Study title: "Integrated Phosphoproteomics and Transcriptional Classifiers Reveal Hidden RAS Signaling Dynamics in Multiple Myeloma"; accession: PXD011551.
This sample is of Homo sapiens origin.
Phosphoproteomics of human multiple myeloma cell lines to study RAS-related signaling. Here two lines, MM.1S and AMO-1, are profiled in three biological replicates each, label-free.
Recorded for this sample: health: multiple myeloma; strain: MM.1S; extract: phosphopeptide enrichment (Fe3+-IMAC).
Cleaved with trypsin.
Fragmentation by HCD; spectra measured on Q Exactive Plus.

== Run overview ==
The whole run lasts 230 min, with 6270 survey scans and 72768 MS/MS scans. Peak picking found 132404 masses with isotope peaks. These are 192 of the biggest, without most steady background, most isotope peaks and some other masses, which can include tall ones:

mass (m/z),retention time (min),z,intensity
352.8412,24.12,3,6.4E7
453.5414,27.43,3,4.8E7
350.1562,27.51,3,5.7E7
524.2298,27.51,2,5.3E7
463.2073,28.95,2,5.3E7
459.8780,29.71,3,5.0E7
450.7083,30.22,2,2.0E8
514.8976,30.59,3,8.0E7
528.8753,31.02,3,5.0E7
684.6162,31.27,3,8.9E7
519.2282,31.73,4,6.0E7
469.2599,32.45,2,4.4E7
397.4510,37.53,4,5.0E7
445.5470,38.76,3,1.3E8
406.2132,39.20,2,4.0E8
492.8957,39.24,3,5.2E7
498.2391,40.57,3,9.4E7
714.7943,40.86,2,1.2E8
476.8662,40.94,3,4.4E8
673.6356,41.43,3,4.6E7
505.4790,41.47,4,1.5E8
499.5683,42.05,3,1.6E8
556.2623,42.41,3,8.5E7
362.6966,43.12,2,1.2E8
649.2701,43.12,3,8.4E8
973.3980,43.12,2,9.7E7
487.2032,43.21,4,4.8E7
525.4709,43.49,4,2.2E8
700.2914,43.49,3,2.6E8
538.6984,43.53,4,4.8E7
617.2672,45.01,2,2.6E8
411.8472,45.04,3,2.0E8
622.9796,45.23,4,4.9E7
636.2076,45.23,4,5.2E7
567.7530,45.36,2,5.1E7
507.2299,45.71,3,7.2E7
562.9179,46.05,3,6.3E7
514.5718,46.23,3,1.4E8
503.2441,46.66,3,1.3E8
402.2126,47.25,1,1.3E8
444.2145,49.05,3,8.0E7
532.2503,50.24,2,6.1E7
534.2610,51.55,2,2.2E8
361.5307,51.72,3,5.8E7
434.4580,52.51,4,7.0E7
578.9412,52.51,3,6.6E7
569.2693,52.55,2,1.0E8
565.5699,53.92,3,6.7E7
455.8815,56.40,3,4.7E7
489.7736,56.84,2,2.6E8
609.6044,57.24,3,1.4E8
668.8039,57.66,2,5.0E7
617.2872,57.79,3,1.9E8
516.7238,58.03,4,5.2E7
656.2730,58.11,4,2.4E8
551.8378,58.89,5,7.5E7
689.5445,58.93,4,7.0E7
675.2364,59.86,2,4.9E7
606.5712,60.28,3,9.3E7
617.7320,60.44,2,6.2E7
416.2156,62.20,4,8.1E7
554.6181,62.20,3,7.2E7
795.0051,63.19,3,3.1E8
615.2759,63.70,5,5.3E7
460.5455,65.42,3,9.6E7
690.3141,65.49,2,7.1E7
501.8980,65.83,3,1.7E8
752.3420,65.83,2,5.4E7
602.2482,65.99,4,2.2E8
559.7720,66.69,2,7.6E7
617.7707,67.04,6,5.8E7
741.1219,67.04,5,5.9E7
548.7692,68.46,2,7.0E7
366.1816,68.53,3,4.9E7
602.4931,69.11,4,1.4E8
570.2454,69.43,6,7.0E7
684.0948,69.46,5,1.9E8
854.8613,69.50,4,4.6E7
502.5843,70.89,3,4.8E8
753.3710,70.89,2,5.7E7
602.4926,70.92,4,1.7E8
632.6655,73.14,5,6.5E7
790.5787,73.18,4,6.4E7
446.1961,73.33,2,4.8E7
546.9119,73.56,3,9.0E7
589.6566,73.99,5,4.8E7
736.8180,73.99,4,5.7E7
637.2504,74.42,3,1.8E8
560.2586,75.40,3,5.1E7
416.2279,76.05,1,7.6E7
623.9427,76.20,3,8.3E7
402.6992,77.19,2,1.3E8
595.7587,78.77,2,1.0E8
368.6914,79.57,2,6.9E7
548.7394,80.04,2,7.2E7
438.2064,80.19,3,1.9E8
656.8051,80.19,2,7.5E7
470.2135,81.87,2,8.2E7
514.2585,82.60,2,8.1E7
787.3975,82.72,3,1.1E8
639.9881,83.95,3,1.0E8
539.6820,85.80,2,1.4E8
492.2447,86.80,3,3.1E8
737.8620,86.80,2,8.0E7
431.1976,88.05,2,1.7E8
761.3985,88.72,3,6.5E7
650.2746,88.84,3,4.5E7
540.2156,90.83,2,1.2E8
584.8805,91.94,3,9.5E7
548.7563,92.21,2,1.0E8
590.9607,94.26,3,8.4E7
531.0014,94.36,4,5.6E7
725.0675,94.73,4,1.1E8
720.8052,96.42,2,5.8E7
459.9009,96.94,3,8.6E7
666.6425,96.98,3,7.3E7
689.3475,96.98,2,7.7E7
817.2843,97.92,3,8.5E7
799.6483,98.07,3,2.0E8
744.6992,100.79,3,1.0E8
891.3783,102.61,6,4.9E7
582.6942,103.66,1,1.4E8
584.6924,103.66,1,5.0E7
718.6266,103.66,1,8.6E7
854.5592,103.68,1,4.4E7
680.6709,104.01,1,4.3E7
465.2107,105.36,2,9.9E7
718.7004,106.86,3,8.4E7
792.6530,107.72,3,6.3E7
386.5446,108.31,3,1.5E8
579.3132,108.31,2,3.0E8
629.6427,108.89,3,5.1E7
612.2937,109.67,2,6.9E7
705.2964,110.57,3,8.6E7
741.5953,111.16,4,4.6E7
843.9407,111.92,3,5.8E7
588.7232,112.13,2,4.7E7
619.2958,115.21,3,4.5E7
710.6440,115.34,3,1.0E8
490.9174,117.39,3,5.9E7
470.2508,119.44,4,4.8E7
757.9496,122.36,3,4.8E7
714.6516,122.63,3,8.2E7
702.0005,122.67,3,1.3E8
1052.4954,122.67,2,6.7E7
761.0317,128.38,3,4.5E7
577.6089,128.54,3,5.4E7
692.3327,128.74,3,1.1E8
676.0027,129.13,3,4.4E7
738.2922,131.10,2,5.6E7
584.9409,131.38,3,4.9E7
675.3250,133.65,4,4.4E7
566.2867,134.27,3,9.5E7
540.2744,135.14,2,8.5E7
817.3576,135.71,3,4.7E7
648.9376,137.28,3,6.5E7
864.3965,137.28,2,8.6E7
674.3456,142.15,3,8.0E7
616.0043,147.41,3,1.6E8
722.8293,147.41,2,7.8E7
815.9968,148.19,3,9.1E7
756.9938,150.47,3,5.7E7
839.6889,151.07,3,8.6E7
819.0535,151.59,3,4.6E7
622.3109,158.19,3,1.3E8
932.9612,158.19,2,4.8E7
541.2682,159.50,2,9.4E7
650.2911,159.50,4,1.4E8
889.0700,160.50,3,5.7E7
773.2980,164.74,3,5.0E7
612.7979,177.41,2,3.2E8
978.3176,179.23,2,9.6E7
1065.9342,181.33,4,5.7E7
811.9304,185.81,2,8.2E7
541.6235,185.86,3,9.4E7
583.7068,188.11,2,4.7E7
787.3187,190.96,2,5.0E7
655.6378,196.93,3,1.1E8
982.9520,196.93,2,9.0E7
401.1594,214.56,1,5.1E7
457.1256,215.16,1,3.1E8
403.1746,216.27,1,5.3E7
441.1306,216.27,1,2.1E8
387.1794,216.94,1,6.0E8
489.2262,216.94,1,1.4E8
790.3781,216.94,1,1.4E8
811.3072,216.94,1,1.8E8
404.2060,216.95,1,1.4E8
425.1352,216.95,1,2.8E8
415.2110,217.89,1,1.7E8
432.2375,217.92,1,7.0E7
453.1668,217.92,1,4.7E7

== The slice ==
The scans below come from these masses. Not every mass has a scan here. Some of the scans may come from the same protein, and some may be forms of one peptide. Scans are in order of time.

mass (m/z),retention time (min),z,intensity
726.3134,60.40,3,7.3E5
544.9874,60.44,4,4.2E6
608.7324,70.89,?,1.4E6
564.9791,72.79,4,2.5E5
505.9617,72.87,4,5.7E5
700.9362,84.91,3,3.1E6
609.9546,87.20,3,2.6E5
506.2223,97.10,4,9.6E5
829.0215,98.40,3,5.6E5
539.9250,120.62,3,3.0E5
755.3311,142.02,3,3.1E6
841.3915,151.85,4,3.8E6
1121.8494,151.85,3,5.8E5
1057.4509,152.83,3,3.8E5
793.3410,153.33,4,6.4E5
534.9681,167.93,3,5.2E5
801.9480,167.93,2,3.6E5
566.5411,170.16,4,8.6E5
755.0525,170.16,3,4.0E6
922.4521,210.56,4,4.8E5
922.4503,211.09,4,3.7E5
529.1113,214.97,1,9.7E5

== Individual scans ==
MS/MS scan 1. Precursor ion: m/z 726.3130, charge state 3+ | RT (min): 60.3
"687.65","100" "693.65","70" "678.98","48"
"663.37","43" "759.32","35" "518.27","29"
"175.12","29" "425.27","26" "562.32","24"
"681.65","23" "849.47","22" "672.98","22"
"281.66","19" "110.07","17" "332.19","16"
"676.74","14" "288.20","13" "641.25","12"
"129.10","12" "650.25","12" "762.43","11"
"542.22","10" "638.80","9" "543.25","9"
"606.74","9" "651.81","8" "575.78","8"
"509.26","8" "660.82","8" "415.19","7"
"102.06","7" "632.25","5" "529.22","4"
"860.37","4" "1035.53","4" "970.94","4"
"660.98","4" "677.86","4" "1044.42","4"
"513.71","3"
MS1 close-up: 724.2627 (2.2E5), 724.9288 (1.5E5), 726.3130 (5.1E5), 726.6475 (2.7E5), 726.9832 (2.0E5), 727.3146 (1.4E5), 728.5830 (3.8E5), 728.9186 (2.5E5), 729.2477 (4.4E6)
Best candidate: REEQTDTS(+79.97)DGESVTHHIR [good]; else REEQTDT(+79.97)SDGESVTHHIR [speculative]
The doubt is over which residue is modified.
Assignments for the first candidate:
* 102.06 = imm. E
* 110.07 = imm. H
* 175.12 = y1
* 281.66 = y4^2
* 288.20 = y2
* 332.19 = y5^2
* 415.19 = b3
* 425.27 = y3
* 509.26 = y9-H2O^2
* 518.27 = y9^2
* 543.25 = b4
* 562.32 = y4
* 575.78 = y10^2
* 660.82 = y12-H3PO4^2
* 663.37 = y5
* 693.65 = p-H3PO4^3
* 759.32 = b6
* 762.43 = y6
* 849.47 = y7
* 860.37 = b7
* 1035.53 = y9
* 1044.42 = b9-H3PO4

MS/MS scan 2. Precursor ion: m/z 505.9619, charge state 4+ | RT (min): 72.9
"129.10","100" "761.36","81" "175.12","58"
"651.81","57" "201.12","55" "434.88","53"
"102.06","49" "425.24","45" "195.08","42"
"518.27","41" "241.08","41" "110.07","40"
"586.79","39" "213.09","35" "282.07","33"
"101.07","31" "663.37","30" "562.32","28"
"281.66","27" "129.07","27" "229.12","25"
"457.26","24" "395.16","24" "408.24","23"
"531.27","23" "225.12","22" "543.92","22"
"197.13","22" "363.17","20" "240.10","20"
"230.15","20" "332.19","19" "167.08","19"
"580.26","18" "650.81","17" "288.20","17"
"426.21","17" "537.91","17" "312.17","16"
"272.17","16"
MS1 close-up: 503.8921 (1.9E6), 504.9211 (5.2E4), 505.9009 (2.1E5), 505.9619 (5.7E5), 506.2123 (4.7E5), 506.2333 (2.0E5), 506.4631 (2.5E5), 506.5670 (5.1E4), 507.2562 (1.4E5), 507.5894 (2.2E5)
Best candidate: EEQT(+79.97)DTSDGESVTHHIR [speculative]; else EEQTDT(+79.97)SDGESVTHHIR [speculative]; else EEQTDTS(+79.97)DGESVTHHIR [speculative]
The doubt is over which residue is modified.
Assignments for the first candidate:
* 101.07 = imm. Q
* 102.06 = a1
* 110.07 = imm. H
* 175.12 = y1
* 241.08 = b2-H2O
* 281.66 = y4^2
* 288.20 = y2
* 332.19 = y5^2
* 408.24 = y3-NH3
* 425.24 = y7^2
* 518.27 = y9^2
* 562.32 = y4
* 663.37 = y5

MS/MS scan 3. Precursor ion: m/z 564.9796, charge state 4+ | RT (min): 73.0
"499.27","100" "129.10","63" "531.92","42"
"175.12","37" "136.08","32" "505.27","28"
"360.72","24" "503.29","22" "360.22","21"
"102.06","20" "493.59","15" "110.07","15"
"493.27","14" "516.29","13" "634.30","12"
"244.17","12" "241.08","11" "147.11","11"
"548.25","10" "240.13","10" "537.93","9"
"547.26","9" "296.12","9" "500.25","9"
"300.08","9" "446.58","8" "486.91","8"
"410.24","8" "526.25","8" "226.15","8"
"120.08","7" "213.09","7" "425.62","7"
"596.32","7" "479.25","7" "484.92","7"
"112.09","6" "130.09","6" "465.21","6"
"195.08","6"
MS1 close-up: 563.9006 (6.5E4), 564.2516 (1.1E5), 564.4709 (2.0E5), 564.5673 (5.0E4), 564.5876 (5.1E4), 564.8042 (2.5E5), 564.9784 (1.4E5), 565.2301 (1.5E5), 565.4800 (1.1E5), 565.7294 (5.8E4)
Best candidate: EEQT(+79.97)DTS(+79.97)DGESVTHHIRR [speculative]; else EEQTDT(+79.97)S(+79.97)DGESVTHHIRR [speculative]; else EEQT(+79.97)DT(+79.97)SDGESVTHHIRR [speculative]
The doubt is over which residue is modified.
Assignments for the first candidate:
* 102.06 = a1
* 110.07 = imm. H
* 112.09 = imm. R-NH3
* 175.12 = y1
* 241.08 = b2-H2O
* 410.24 = y6^2
* 503.29 = y8^2
* 596.32 = y10^2

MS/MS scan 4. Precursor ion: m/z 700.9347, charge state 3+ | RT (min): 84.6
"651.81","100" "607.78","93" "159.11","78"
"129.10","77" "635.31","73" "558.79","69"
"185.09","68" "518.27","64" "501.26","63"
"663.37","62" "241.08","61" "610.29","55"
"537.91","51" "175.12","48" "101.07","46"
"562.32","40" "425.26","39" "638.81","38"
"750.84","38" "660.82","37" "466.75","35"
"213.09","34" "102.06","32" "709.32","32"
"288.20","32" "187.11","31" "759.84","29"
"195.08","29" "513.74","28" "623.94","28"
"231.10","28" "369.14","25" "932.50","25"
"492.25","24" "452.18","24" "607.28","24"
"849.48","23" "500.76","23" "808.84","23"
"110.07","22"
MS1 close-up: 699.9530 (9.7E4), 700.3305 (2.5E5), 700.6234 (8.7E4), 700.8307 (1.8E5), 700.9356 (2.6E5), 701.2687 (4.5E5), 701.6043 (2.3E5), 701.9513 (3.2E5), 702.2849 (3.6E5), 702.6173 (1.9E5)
Relative to scan 1, the neutral mass is about 76.13 Da lighter. The peaks in common include that scan's y1, y2, y3, y4, y5, y7 and y9^2.
Best candidate: EEQT(+79.97)DTS(+79.97)DGESVTHHIR [good]
Assignments:
* 101.07 = imm. Q
* 102.06 = a1
* 110.07 = imm. H
* 175.12 = y1
* 231.10 = a2
* 241.08 = b2-H2O
* 288.20 = y2
* 369.14 = b3-H2O
* 425.26 = y3
* 518.27 = y9^2
* 562.32 = y4
* 610.29 = y11-H3PO4^2
* 660.82 = y12-H3PO4^2
* 663.37 = y5
* 808.84 = y14-H3PO4^2
* 849.48 = y7

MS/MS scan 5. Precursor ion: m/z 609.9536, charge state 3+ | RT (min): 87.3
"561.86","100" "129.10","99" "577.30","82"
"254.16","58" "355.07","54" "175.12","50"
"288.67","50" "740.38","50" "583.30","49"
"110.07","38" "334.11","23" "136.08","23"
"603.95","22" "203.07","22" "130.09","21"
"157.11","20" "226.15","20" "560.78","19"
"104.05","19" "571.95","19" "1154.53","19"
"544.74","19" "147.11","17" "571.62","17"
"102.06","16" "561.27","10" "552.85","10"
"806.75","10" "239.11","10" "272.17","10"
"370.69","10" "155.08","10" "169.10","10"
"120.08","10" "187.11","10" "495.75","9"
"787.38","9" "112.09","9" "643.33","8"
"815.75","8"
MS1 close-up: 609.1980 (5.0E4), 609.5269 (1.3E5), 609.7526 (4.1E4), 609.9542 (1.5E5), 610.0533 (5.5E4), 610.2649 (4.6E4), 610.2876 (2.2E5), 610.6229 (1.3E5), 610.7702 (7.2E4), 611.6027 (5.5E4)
Best candidate: RPPRS(+79.97)PGMEPPFSHR [good]
Assignments:
* 102.06 = imm. E
* 104.05 = imm. M
* 110.07 = imm. H
* 112.09 = imm. R-NH3
* 120.08 = imm. F
* 155.08 = internal-PG
* 157.11 = y1-H2O
* 175.12 = y1
* 254.16 = b2
* 288.67 = b5-H3PO4^2
* 370.69 = y6^2
* 495.75 = b9-H3PO4^2
* 544.74 = b9^2
* 577.30 = p-H3PO4^3
* 603.95 = p-H2O^3
* 643.33 = y5
* 740.38 = y6
* 787.38 = y14-H3PO4^2
* 1154.53 = y10

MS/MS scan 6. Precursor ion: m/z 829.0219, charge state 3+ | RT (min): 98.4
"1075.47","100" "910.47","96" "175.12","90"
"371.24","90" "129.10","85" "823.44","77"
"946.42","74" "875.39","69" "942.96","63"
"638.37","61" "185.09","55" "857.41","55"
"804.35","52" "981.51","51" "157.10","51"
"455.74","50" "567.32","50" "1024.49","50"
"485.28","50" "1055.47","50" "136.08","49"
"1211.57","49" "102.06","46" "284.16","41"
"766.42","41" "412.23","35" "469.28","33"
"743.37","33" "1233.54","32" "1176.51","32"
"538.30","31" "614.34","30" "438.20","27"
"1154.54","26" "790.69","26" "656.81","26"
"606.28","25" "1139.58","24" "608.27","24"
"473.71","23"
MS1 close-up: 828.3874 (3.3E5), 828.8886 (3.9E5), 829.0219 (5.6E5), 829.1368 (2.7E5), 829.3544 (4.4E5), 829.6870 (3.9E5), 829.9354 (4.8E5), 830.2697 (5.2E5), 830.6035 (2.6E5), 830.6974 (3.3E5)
Best candidate: SREQSSEAAETGVS(+79.97)ENEENPVR [firm]
Assignments:
* 102.06 = imm. E
* 129.10 = internal-GV-CO
* 157.10 = internal-GV
* 175.12 = y1
* 371.24 = y3
* 438.20 = b8^2
* 473.71 = b9^2
* 485.28 = y4
* 606.28 = y11-H3PO4^2
* 608.27 = b12-H2O^2
* 614.34 = y5
* 656.81 = y12-H3PO4^2
* 743.37 = y6
* 804.35 = b7
* 857.41 = y7
* 875.39 = b8
* 946.42 = b9
* 1055.47 = y9-H3PO4
* 1075.47 = b10
* 1154.54 = y10-H3PO4
* 1176.51 = b11
* 1211.57 = y11-H3PO4
* 1233.54 = b12

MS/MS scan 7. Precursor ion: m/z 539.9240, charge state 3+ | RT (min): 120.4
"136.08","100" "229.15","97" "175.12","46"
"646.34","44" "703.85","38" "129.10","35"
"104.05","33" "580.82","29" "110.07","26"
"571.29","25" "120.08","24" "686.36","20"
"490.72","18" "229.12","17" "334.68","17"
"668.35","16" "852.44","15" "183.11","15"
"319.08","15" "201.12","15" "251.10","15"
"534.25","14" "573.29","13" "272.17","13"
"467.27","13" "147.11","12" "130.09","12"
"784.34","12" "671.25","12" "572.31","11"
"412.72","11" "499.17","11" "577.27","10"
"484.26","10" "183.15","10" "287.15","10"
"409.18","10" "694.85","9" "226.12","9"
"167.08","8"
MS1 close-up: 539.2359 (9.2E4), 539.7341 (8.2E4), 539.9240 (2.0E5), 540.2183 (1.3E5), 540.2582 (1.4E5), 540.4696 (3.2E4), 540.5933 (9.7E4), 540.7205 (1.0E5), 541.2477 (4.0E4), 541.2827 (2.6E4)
Best candidate: LDMPRGS(+79.97)LPSTAHR [firm]
Assignments:
* 104.05 = imm. M
* 110.07 = imm. H
* 175.12 = y1
* 201.12 = a2
* 229.12 = b2
* 334.68 = y6^2
* 484.26 = y4
* 534.25 = p-NH3^3
* 571.29 = y5
* 580.82 = y11-H3PO4^2
* 646.34 = y12-H3PO4^2
* 668.35 = y6
* 703.85 = y13-H3PO4^2
* 852.44 = b8-H3PO4

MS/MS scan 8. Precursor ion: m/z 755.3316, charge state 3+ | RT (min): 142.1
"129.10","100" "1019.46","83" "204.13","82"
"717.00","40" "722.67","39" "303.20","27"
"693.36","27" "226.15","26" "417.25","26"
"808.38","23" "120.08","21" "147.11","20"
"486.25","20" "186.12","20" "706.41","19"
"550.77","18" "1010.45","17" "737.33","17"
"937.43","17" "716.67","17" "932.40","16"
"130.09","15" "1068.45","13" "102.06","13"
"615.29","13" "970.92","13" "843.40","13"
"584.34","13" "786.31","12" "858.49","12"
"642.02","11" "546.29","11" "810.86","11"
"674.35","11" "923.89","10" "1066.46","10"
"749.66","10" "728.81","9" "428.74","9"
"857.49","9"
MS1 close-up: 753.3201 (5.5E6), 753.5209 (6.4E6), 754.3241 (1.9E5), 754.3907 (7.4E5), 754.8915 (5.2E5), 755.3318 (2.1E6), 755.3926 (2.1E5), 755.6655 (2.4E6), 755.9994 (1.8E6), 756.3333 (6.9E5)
Best candidate: KPYRIES(+79.97)DEEEDFENVGK [firm]
Assignments:
* 102.06 = imm. E
* 120.08 = imm. F
* 129.10 = y1-H2O
* 130.09 = y1-NH3
* 147.11 = y1
* 186.12 = y2-H2O
* 204.13 = y2
* 226.15 = b2
* 303.20 = y3
* 417.25 = y4
* 428.74 = b7-H3PO4^2
* 486.25 = b8-H3PO4^2
* 546.29 = y5
* 550.77 = b9-H3PO4^2
* 615.29 = b10-H3PO4^2
* 693.36 = y6
* 722.67 = p-H3PO4^3
* 728.81 = b11^2
* 737.33 = b12-H3PO4^2
* 749.66 = p-NH3^3
* 786.31 = b12^2
* 808.38 = y7
* 810.86 = b13-H3PO4^2
* 932.40 = b15-H3PO4^2
* 937.43 = y8
* 970.92 = y16-H3PO4^2
* 1010.45 = b17-H3PO4^2
* 1019.46 = y17-H3PO4^2
* 1066.46 = y9
* 1068.45 = y17^2

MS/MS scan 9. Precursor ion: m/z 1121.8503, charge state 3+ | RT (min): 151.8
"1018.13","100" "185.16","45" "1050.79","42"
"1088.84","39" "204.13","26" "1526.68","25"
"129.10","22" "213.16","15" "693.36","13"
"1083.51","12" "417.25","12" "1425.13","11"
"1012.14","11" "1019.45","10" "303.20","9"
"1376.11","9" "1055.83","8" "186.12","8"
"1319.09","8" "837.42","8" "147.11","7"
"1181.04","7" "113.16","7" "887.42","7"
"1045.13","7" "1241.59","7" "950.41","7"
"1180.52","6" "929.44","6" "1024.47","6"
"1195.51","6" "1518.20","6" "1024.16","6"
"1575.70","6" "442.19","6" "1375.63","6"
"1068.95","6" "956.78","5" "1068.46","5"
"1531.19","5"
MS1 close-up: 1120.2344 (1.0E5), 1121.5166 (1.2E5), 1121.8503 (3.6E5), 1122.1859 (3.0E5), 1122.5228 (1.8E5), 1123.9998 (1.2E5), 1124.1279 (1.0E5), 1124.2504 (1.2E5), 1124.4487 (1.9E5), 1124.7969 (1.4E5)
Best candidate: VLPSEQESTKKPYRIES(+79.97)DEEEDFENVGK as its M+1 isotope [good]
Assignments:
* 129.10 = y1-H2O
* 147.11 = y1
* 185.16 = a2
* 186.12 = y2-H2O
* 204.13 = y2
* 213.16 = b2
* 303.20 = y3
* 417.25 = y4
* 442.19 = internal-PSEQ
* 693.36 = y6
* 1019.45 = y17-H3PO4^2
* 1050.79 = y26^3
* 1195.51 = y10
* 1241.59 = y21-H3PO4^2
* 1575.70 = y26^2

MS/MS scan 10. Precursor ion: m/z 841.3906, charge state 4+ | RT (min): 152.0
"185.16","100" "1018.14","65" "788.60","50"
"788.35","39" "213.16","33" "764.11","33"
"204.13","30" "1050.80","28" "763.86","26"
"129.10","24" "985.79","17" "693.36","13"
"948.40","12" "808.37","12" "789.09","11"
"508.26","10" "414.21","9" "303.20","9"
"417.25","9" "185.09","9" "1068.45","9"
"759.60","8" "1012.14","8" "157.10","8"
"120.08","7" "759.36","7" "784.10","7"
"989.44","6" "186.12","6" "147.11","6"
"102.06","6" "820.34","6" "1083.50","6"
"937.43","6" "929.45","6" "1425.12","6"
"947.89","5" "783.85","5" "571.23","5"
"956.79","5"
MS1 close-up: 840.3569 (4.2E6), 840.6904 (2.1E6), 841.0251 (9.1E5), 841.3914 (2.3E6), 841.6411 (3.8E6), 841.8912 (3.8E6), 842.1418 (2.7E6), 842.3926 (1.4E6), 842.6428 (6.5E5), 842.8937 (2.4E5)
Compared with scan 8, the neutral mass is about 1098.56 Da heavier. Shared peaks include that scan's y1, y2, y3, y4, y6, y8 and y17^2.
Best candidate: VLPSEQESTKKPYRIES(+79.97)DEEEDFENVGK [fair]; else VLPSEQESTKKPY(+79.97)RIESDEEEDFENVGK [speculative]
The doubt is over which residue is modified.
Assignments for the first candidate:
* 102.06 = imm. E
* 120.08 = imm. F
* 129.10 = y1-H2O
* 147.11 = y1
* 157.10 = internal-VG
* 185.09 = internal-PS
* 185.16 = a2
* 186.12 = y2-H2O
* 204.13 = y2
* 213.16 = b2
* 303.20 = y3
* 417.25 = y4
* 571.23 = internal-PSEQE
* 693.36 = y6
* 788.35 = y26^4
* 788.60 = y26^4 isotope
* 937.43 = y8
* 989.44 = y24^3
* 1050.80 = y26^3
* 1068.45 = y17^2
* 1083.50 = y18-H3PO4^2

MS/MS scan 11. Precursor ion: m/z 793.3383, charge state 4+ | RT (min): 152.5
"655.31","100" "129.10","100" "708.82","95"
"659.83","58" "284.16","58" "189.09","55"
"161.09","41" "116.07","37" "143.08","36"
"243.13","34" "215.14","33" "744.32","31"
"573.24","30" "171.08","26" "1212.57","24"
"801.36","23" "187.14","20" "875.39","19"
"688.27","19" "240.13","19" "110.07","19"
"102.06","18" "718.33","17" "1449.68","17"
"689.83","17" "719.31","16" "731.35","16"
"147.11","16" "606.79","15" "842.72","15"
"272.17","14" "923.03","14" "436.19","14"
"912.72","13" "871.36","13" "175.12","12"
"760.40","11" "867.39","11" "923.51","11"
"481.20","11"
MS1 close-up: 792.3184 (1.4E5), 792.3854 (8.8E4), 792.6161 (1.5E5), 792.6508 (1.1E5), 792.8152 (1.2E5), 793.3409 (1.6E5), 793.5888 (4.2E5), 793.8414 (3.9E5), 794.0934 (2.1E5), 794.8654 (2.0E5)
Best candidate: STLESEKPGS(+79.97)PEAAETS(+79.97)PPSNIIDHC(+57.02)EK [fair]; else STLES(+79.97)EKPGSPEAAETS(+79.97)PPSNIIDHC(+57.02)EK [speculative]
The doubt is over which residue is modified.
Assignments for the first candidate:
* 102.06 = imm. E
* 110.07 = imm. H
* 129.10 = y1-H2O
* 147.11 = y1
* 161.09 = a2
* 171.08 = b2-H2O
* 189.09 = b2
* 284.16 = b3-H2O
* 436.19 = y3
* 573.24 = y4
* 606.79 = y10^2
* 655.31 = y11^2
* 688.27 = y5
* 689.83 = y12-H3PO4^2
* 801.36 = y6
* 1212.57 = y10

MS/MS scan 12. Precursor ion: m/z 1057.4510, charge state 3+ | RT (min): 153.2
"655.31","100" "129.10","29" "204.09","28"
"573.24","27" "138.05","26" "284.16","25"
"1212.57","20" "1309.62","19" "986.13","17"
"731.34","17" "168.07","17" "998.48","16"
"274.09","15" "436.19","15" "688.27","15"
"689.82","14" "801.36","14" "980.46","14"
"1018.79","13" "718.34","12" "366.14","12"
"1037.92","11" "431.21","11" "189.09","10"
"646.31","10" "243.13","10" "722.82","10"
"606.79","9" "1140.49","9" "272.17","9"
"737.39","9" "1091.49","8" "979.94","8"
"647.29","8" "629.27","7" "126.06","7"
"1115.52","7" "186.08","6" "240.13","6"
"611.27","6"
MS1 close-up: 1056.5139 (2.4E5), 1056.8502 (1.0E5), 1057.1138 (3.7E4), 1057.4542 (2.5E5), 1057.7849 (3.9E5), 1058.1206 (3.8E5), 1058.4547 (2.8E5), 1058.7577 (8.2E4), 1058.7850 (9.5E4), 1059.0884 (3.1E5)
Best candidate: STLESEKPGS(+79.97)PEAAETS(+79.97)PPSNIIDHC(+57.02)EK [good]
Assignments:
* 129.10 = y1-H2O
* 189.09 = b2
* 243.13 = internal-LE
* 284.16 = b3-H2O
* 431.21 = b4
* 436.19 = y3
* 573.24 = y4
* 606.79 = y10^2
* 629.27 = b6-H2O
* 646.31 = y11-H2O^2
* 647.29 = b6
* 655.31 = y11^2
* 688.27 = y5
* 689.82 = y12-H3PO4^2
* 801.36 = y6
* 998.48 = b10-H3PO4
* 1115.52 = y9
* 1212.57 = y10
* 1309.62 = y11

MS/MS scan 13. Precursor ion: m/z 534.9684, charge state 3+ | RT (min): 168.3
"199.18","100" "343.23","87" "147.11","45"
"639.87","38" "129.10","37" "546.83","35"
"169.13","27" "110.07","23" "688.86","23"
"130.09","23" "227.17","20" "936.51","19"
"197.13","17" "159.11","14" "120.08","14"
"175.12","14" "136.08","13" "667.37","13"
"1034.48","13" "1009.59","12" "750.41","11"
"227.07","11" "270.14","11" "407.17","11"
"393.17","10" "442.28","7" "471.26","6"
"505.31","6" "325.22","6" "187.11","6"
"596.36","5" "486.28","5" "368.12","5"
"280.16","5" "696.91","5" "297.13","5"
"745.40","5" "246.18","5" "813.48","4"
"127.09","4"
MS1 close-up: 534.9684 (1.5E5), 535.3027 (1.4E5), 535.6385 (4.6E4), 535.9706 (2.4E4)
Best candidate: IISVT(+79.97)PVKNIDPVK [firm]
Assignments:
* 129.10 = y1-H2O
* 130.09 = y1-NH3
* 147.11 = y1
* 159.11 = internal-SV-CO
* 169.13 = internal-PV-CO
* 187.11 = internal-SV
* 197.13 = internal-PV
* 199.18 = a2
* 227.17 = b2
* 246.18 = y2
* 325.22 = y3-H2O
* 343.23 = y3
* 368.12 = internal-SVT(+79.97)
* 471.26 = internal-KNID
* 505.31 = y9^2
* 546.83 = y10-H3PO4^2
* 596.36 = y11-H3PO4^2
* 639.87 = y12-H3PO4^2
* 667.37 = y6-H2O
* 688.86 = y12^2
* 745.40 = y13^2
* 813.48 = y7
* 1009.59 = y9

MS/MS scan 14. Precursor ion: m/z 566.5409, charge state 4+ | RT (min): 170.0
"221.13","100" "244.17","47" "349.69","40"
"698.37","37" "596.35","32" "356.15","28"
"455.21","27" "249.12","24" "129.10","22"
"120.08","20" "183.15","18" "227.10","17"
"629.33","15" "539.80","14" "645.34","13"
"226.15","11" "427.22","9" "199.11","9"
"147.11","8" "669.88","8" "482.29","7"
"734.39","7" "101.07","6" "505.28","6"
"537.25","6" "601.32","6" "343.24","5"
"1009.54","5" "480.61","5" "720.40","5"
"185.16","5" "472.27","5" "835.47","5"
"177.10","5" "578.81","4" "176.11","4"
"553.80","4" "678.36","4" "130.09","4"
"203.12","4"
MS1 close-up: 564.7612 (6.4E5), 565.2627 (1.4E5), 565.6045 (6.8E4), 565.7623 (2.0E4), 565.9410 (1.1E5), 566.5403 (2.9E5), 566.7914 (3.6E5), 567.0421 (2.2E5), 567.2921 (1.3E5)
Best candidate: TFLDKDAQRLS(+79.97)PIPEEVPK [good]
Assignments:
* 101.07 = imm. Q
* 120.08 = imm. F
* 129.10 = y1-H2O
* 130.09 = y1-NH3
* 147.11 = y1
* 199.11 = internal-PE-CO
* 221.13 = a2
* 226.15 = y2-H2O
* 227.10 = internal-PE
* 244.17 = y2
* 249.12 = b2
* 343.24 = y3
* 349.69 = y6^2
* 356.15 = internal-PEE
* 455.21 = internal-PEEV
* 472.27 = y4
* 601.32 = y5
* 629.33 = b11-H3PO4^2
* 698.37 = y6

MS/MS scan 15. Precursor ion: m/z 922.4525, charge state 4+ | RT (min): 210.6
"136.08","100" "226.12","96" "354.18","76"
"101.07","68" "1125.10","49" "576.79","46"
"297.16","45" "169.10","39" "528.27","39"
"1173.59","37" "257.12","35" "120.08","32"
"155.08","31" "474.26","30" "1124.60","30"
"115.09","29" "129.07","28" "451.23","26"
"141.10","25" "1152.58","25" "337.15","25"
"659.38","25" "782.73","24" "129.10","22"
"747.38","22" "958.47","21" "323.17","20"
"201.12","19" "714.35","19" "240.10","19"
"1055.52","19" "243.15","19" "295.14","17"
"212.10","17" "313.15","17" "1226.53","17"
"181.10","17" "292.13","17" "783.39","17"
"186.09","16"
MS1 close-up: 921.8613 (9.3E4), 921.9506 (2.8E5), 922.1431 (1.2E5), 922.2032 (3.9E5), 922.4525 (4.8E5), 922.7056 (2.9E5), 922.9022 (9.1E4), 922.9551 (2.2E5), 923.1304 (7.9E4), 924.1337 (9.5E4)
Best candidate: VGS(+79.97)PLDYSLVDLPSTNGQS(+79.97)PGKAIENLIGKPTEK as its M+2 isotope [tentative]; else VGS(+79.97)PLDYSLVDLPST(+79.97)NGQSPGKAIENLIGKPTEK as its M+2 isotope [speculative]
The doubt is over which residue is modified.
Assignments for the first candidate:
* 101.07 = imm. Q
* 129.10 = a2
* 136.08 = imm. Y
* 226.12 = b3-H3PO4
* 323.17 = b4-H3PO4
* 474.26 = y4
* 659.38 = y6
* 714.35 = b7-H3PO4
* 782.73 = y22^3
* 1124.60 = y22-H3PO4^2
* 1125.10 = y22-H3PO4^2 isotope
* 1173.59 = y22^2
* 1226.53 = b11

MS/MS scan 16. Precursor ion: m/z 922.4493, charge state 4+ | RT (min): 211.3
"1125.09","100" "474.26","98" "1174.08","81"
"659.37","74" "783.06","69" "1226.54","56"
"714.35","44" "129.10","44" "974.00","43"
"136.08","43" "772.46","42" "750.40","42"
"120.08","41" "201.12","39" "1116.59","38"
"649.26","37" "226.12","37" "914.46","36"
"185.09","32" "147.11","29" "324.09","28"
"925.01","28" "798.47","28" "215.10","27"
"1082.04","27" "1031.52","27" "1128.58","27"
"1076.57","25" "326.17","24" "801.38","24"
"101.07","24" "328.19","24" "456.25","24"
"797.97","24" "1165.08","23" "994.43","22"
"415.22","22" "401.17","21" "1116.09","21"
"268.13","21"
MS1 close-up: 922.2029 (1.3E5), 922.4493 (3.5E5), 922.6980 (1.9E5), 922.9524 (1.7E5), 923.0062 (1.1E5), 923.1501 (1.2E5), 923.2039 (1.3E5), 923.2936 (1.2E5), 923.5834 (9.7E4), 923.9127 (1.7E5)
Best candidate: VGS(+79.97)PLDYSLVDLPSTN(+0.98)GQS(+79.97)PGKAIENLIGKPTEK as its M+1 isotope [good]
Assignments:
* 101.07 = imm. Q
* 129.10 = a2
* 136.08 = imm. Y
* 147.11 = y1
* 185.09 = internal-PS
* 201.12 = internal-SL
* 215.10 = internal-VD
* 226.12 = b3-H3PO4
* 324.09 = b3
* 326.17 = internal-PLD
* 328.19 = internal-LVD
* 401.17 = internal-PSTN(+0.98)
* 415.22 = internal-SLVD
* 456.25 = y4-H2O
* 474.26 = y4
* 649.26 = b6
* 659.37 = y6
* 714.35 = b7-H3PO4
* 772.46 = y7
* 783.06 = y22^3
* 797.97 = y15^2
* 798.47 = y15^2 isotope
* 801.38 = b8-H3PO4
* 914.46 = b9-H3PO4
* 925.01 = y18-H3PO4^2
* 974.00 = y18^2
* 994.43 = b9-H2O
* 1031.52 = y19^2
* 1076.57 = y21-H3PO4^2
* 1082.04 = y20^2
* 1125.09 = y22-H3PO4^2
* 1165.08 = y22-H2O^2
* 1174.08 = y22^2
* 1226.54 = b11

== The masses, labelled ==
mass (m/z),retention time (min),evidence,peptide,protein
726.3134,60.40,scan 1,REEQTDTS(+79.97)DGESVTHHIR (site uncertain),GNL1
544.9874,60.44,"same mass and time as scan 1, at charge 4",REEQTDTS(+79.97)DGESVTHHIR (site uncertain),GNL1
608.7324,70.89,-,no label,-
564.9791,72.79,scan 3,EEQT(+79.97)DTS(+79.97)DGESVTHHIRR (only a guess),"GNL1, if the peptide is right"
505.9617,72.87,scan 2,EEQT(+79.97)DTSDGESVTHHIR (site uncertain),GNL1
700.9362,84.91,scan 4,EEQT(+79.97)DTS(+79.97)DGESVTHHIR,GNL1
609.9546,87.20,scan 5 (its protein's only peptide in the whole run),RPPRS(+79.97)PGMEPPFSHR,TEP1 (rests on one peptide)
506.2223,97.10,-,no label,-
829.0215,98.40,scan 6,SREQSSEAAETGVS(+79.97)ENEENPVR,PDS5A
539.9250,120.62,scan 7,LDMPRGS(+79.97)LPSTAHR,OSBPL7
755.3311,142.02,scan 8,KPYRIES(+79.97)DEEEDFENVGK,RSF1
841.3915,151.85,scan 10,VLPSEQESTKKPYRIES(+79.97)DEEEDFENVGK (site uncertain),RSF1
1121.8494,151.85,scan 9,VLPSEQESTKKPYRIES(+79.97)DEEEDFENVGK as its M+1 isotope,RSF1
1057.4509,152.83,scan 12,STLESEKPGS(+79.97)PEAAETS(+79.97)PPSNIIDHC(+57.02)EK,RSF1
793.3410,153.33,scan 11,STLESEKPGS(+79.97)PEAAETS(+79.97)PPSNIIDHC(+57.02)EK (site uncertain),RSF1
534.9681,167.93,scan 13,IISVT(+79.97)PVKNIDPVK,PDS5A
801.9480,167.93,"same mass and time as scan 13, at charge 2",IISVT(+79.97)PVKNIDPVK,PDS5A
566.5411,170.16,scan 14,TFLDKDAQRLS(+79.97)PIPEEVPK,RSF1
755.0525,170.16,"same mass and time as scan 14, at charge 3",TFLDKDAQRLS(+79.97)PIPEEVPK,RSF1
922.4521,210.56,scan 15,VGS(+79.97)PLDYSLVDLPSTNGQS(+79.97)PGKAIENLIGKPTEK as its M+2 isotope (only a guess),"RSF1, if the peptide is right"
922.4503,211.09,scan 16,VGS(+79.97)PLDYSLVDLPSTN(+0.98)GQS(+79.97)PGKAIENLIGKPTEK as its M+1 isotope,RSF1
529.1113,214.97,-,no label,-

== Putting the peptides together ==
- Scans 1, 2 and 4: 2 peptides of Guanine nucleotide-binding protein-like 1 (GNL1, P36915). These scans cover residues 44-61 of its 607 residues. Scan 3 may belong here too.
- Scans 6 and 13: 2 peptides of Sister chromatid cohesion protein PDS5 homolog A (PDS5A, Q29RF7). These scans cover residues 1182-1217 of its 1337 residues.
- Scans 8, 9, 10, 11, 12, 14 and 16: 5 peptides of Remodeling and spacing factor 1 (RSF1, Q96T23). These scans cover residues 594-640 and 1329-1390 of its 1441 residues. Scan 15 may belong here too.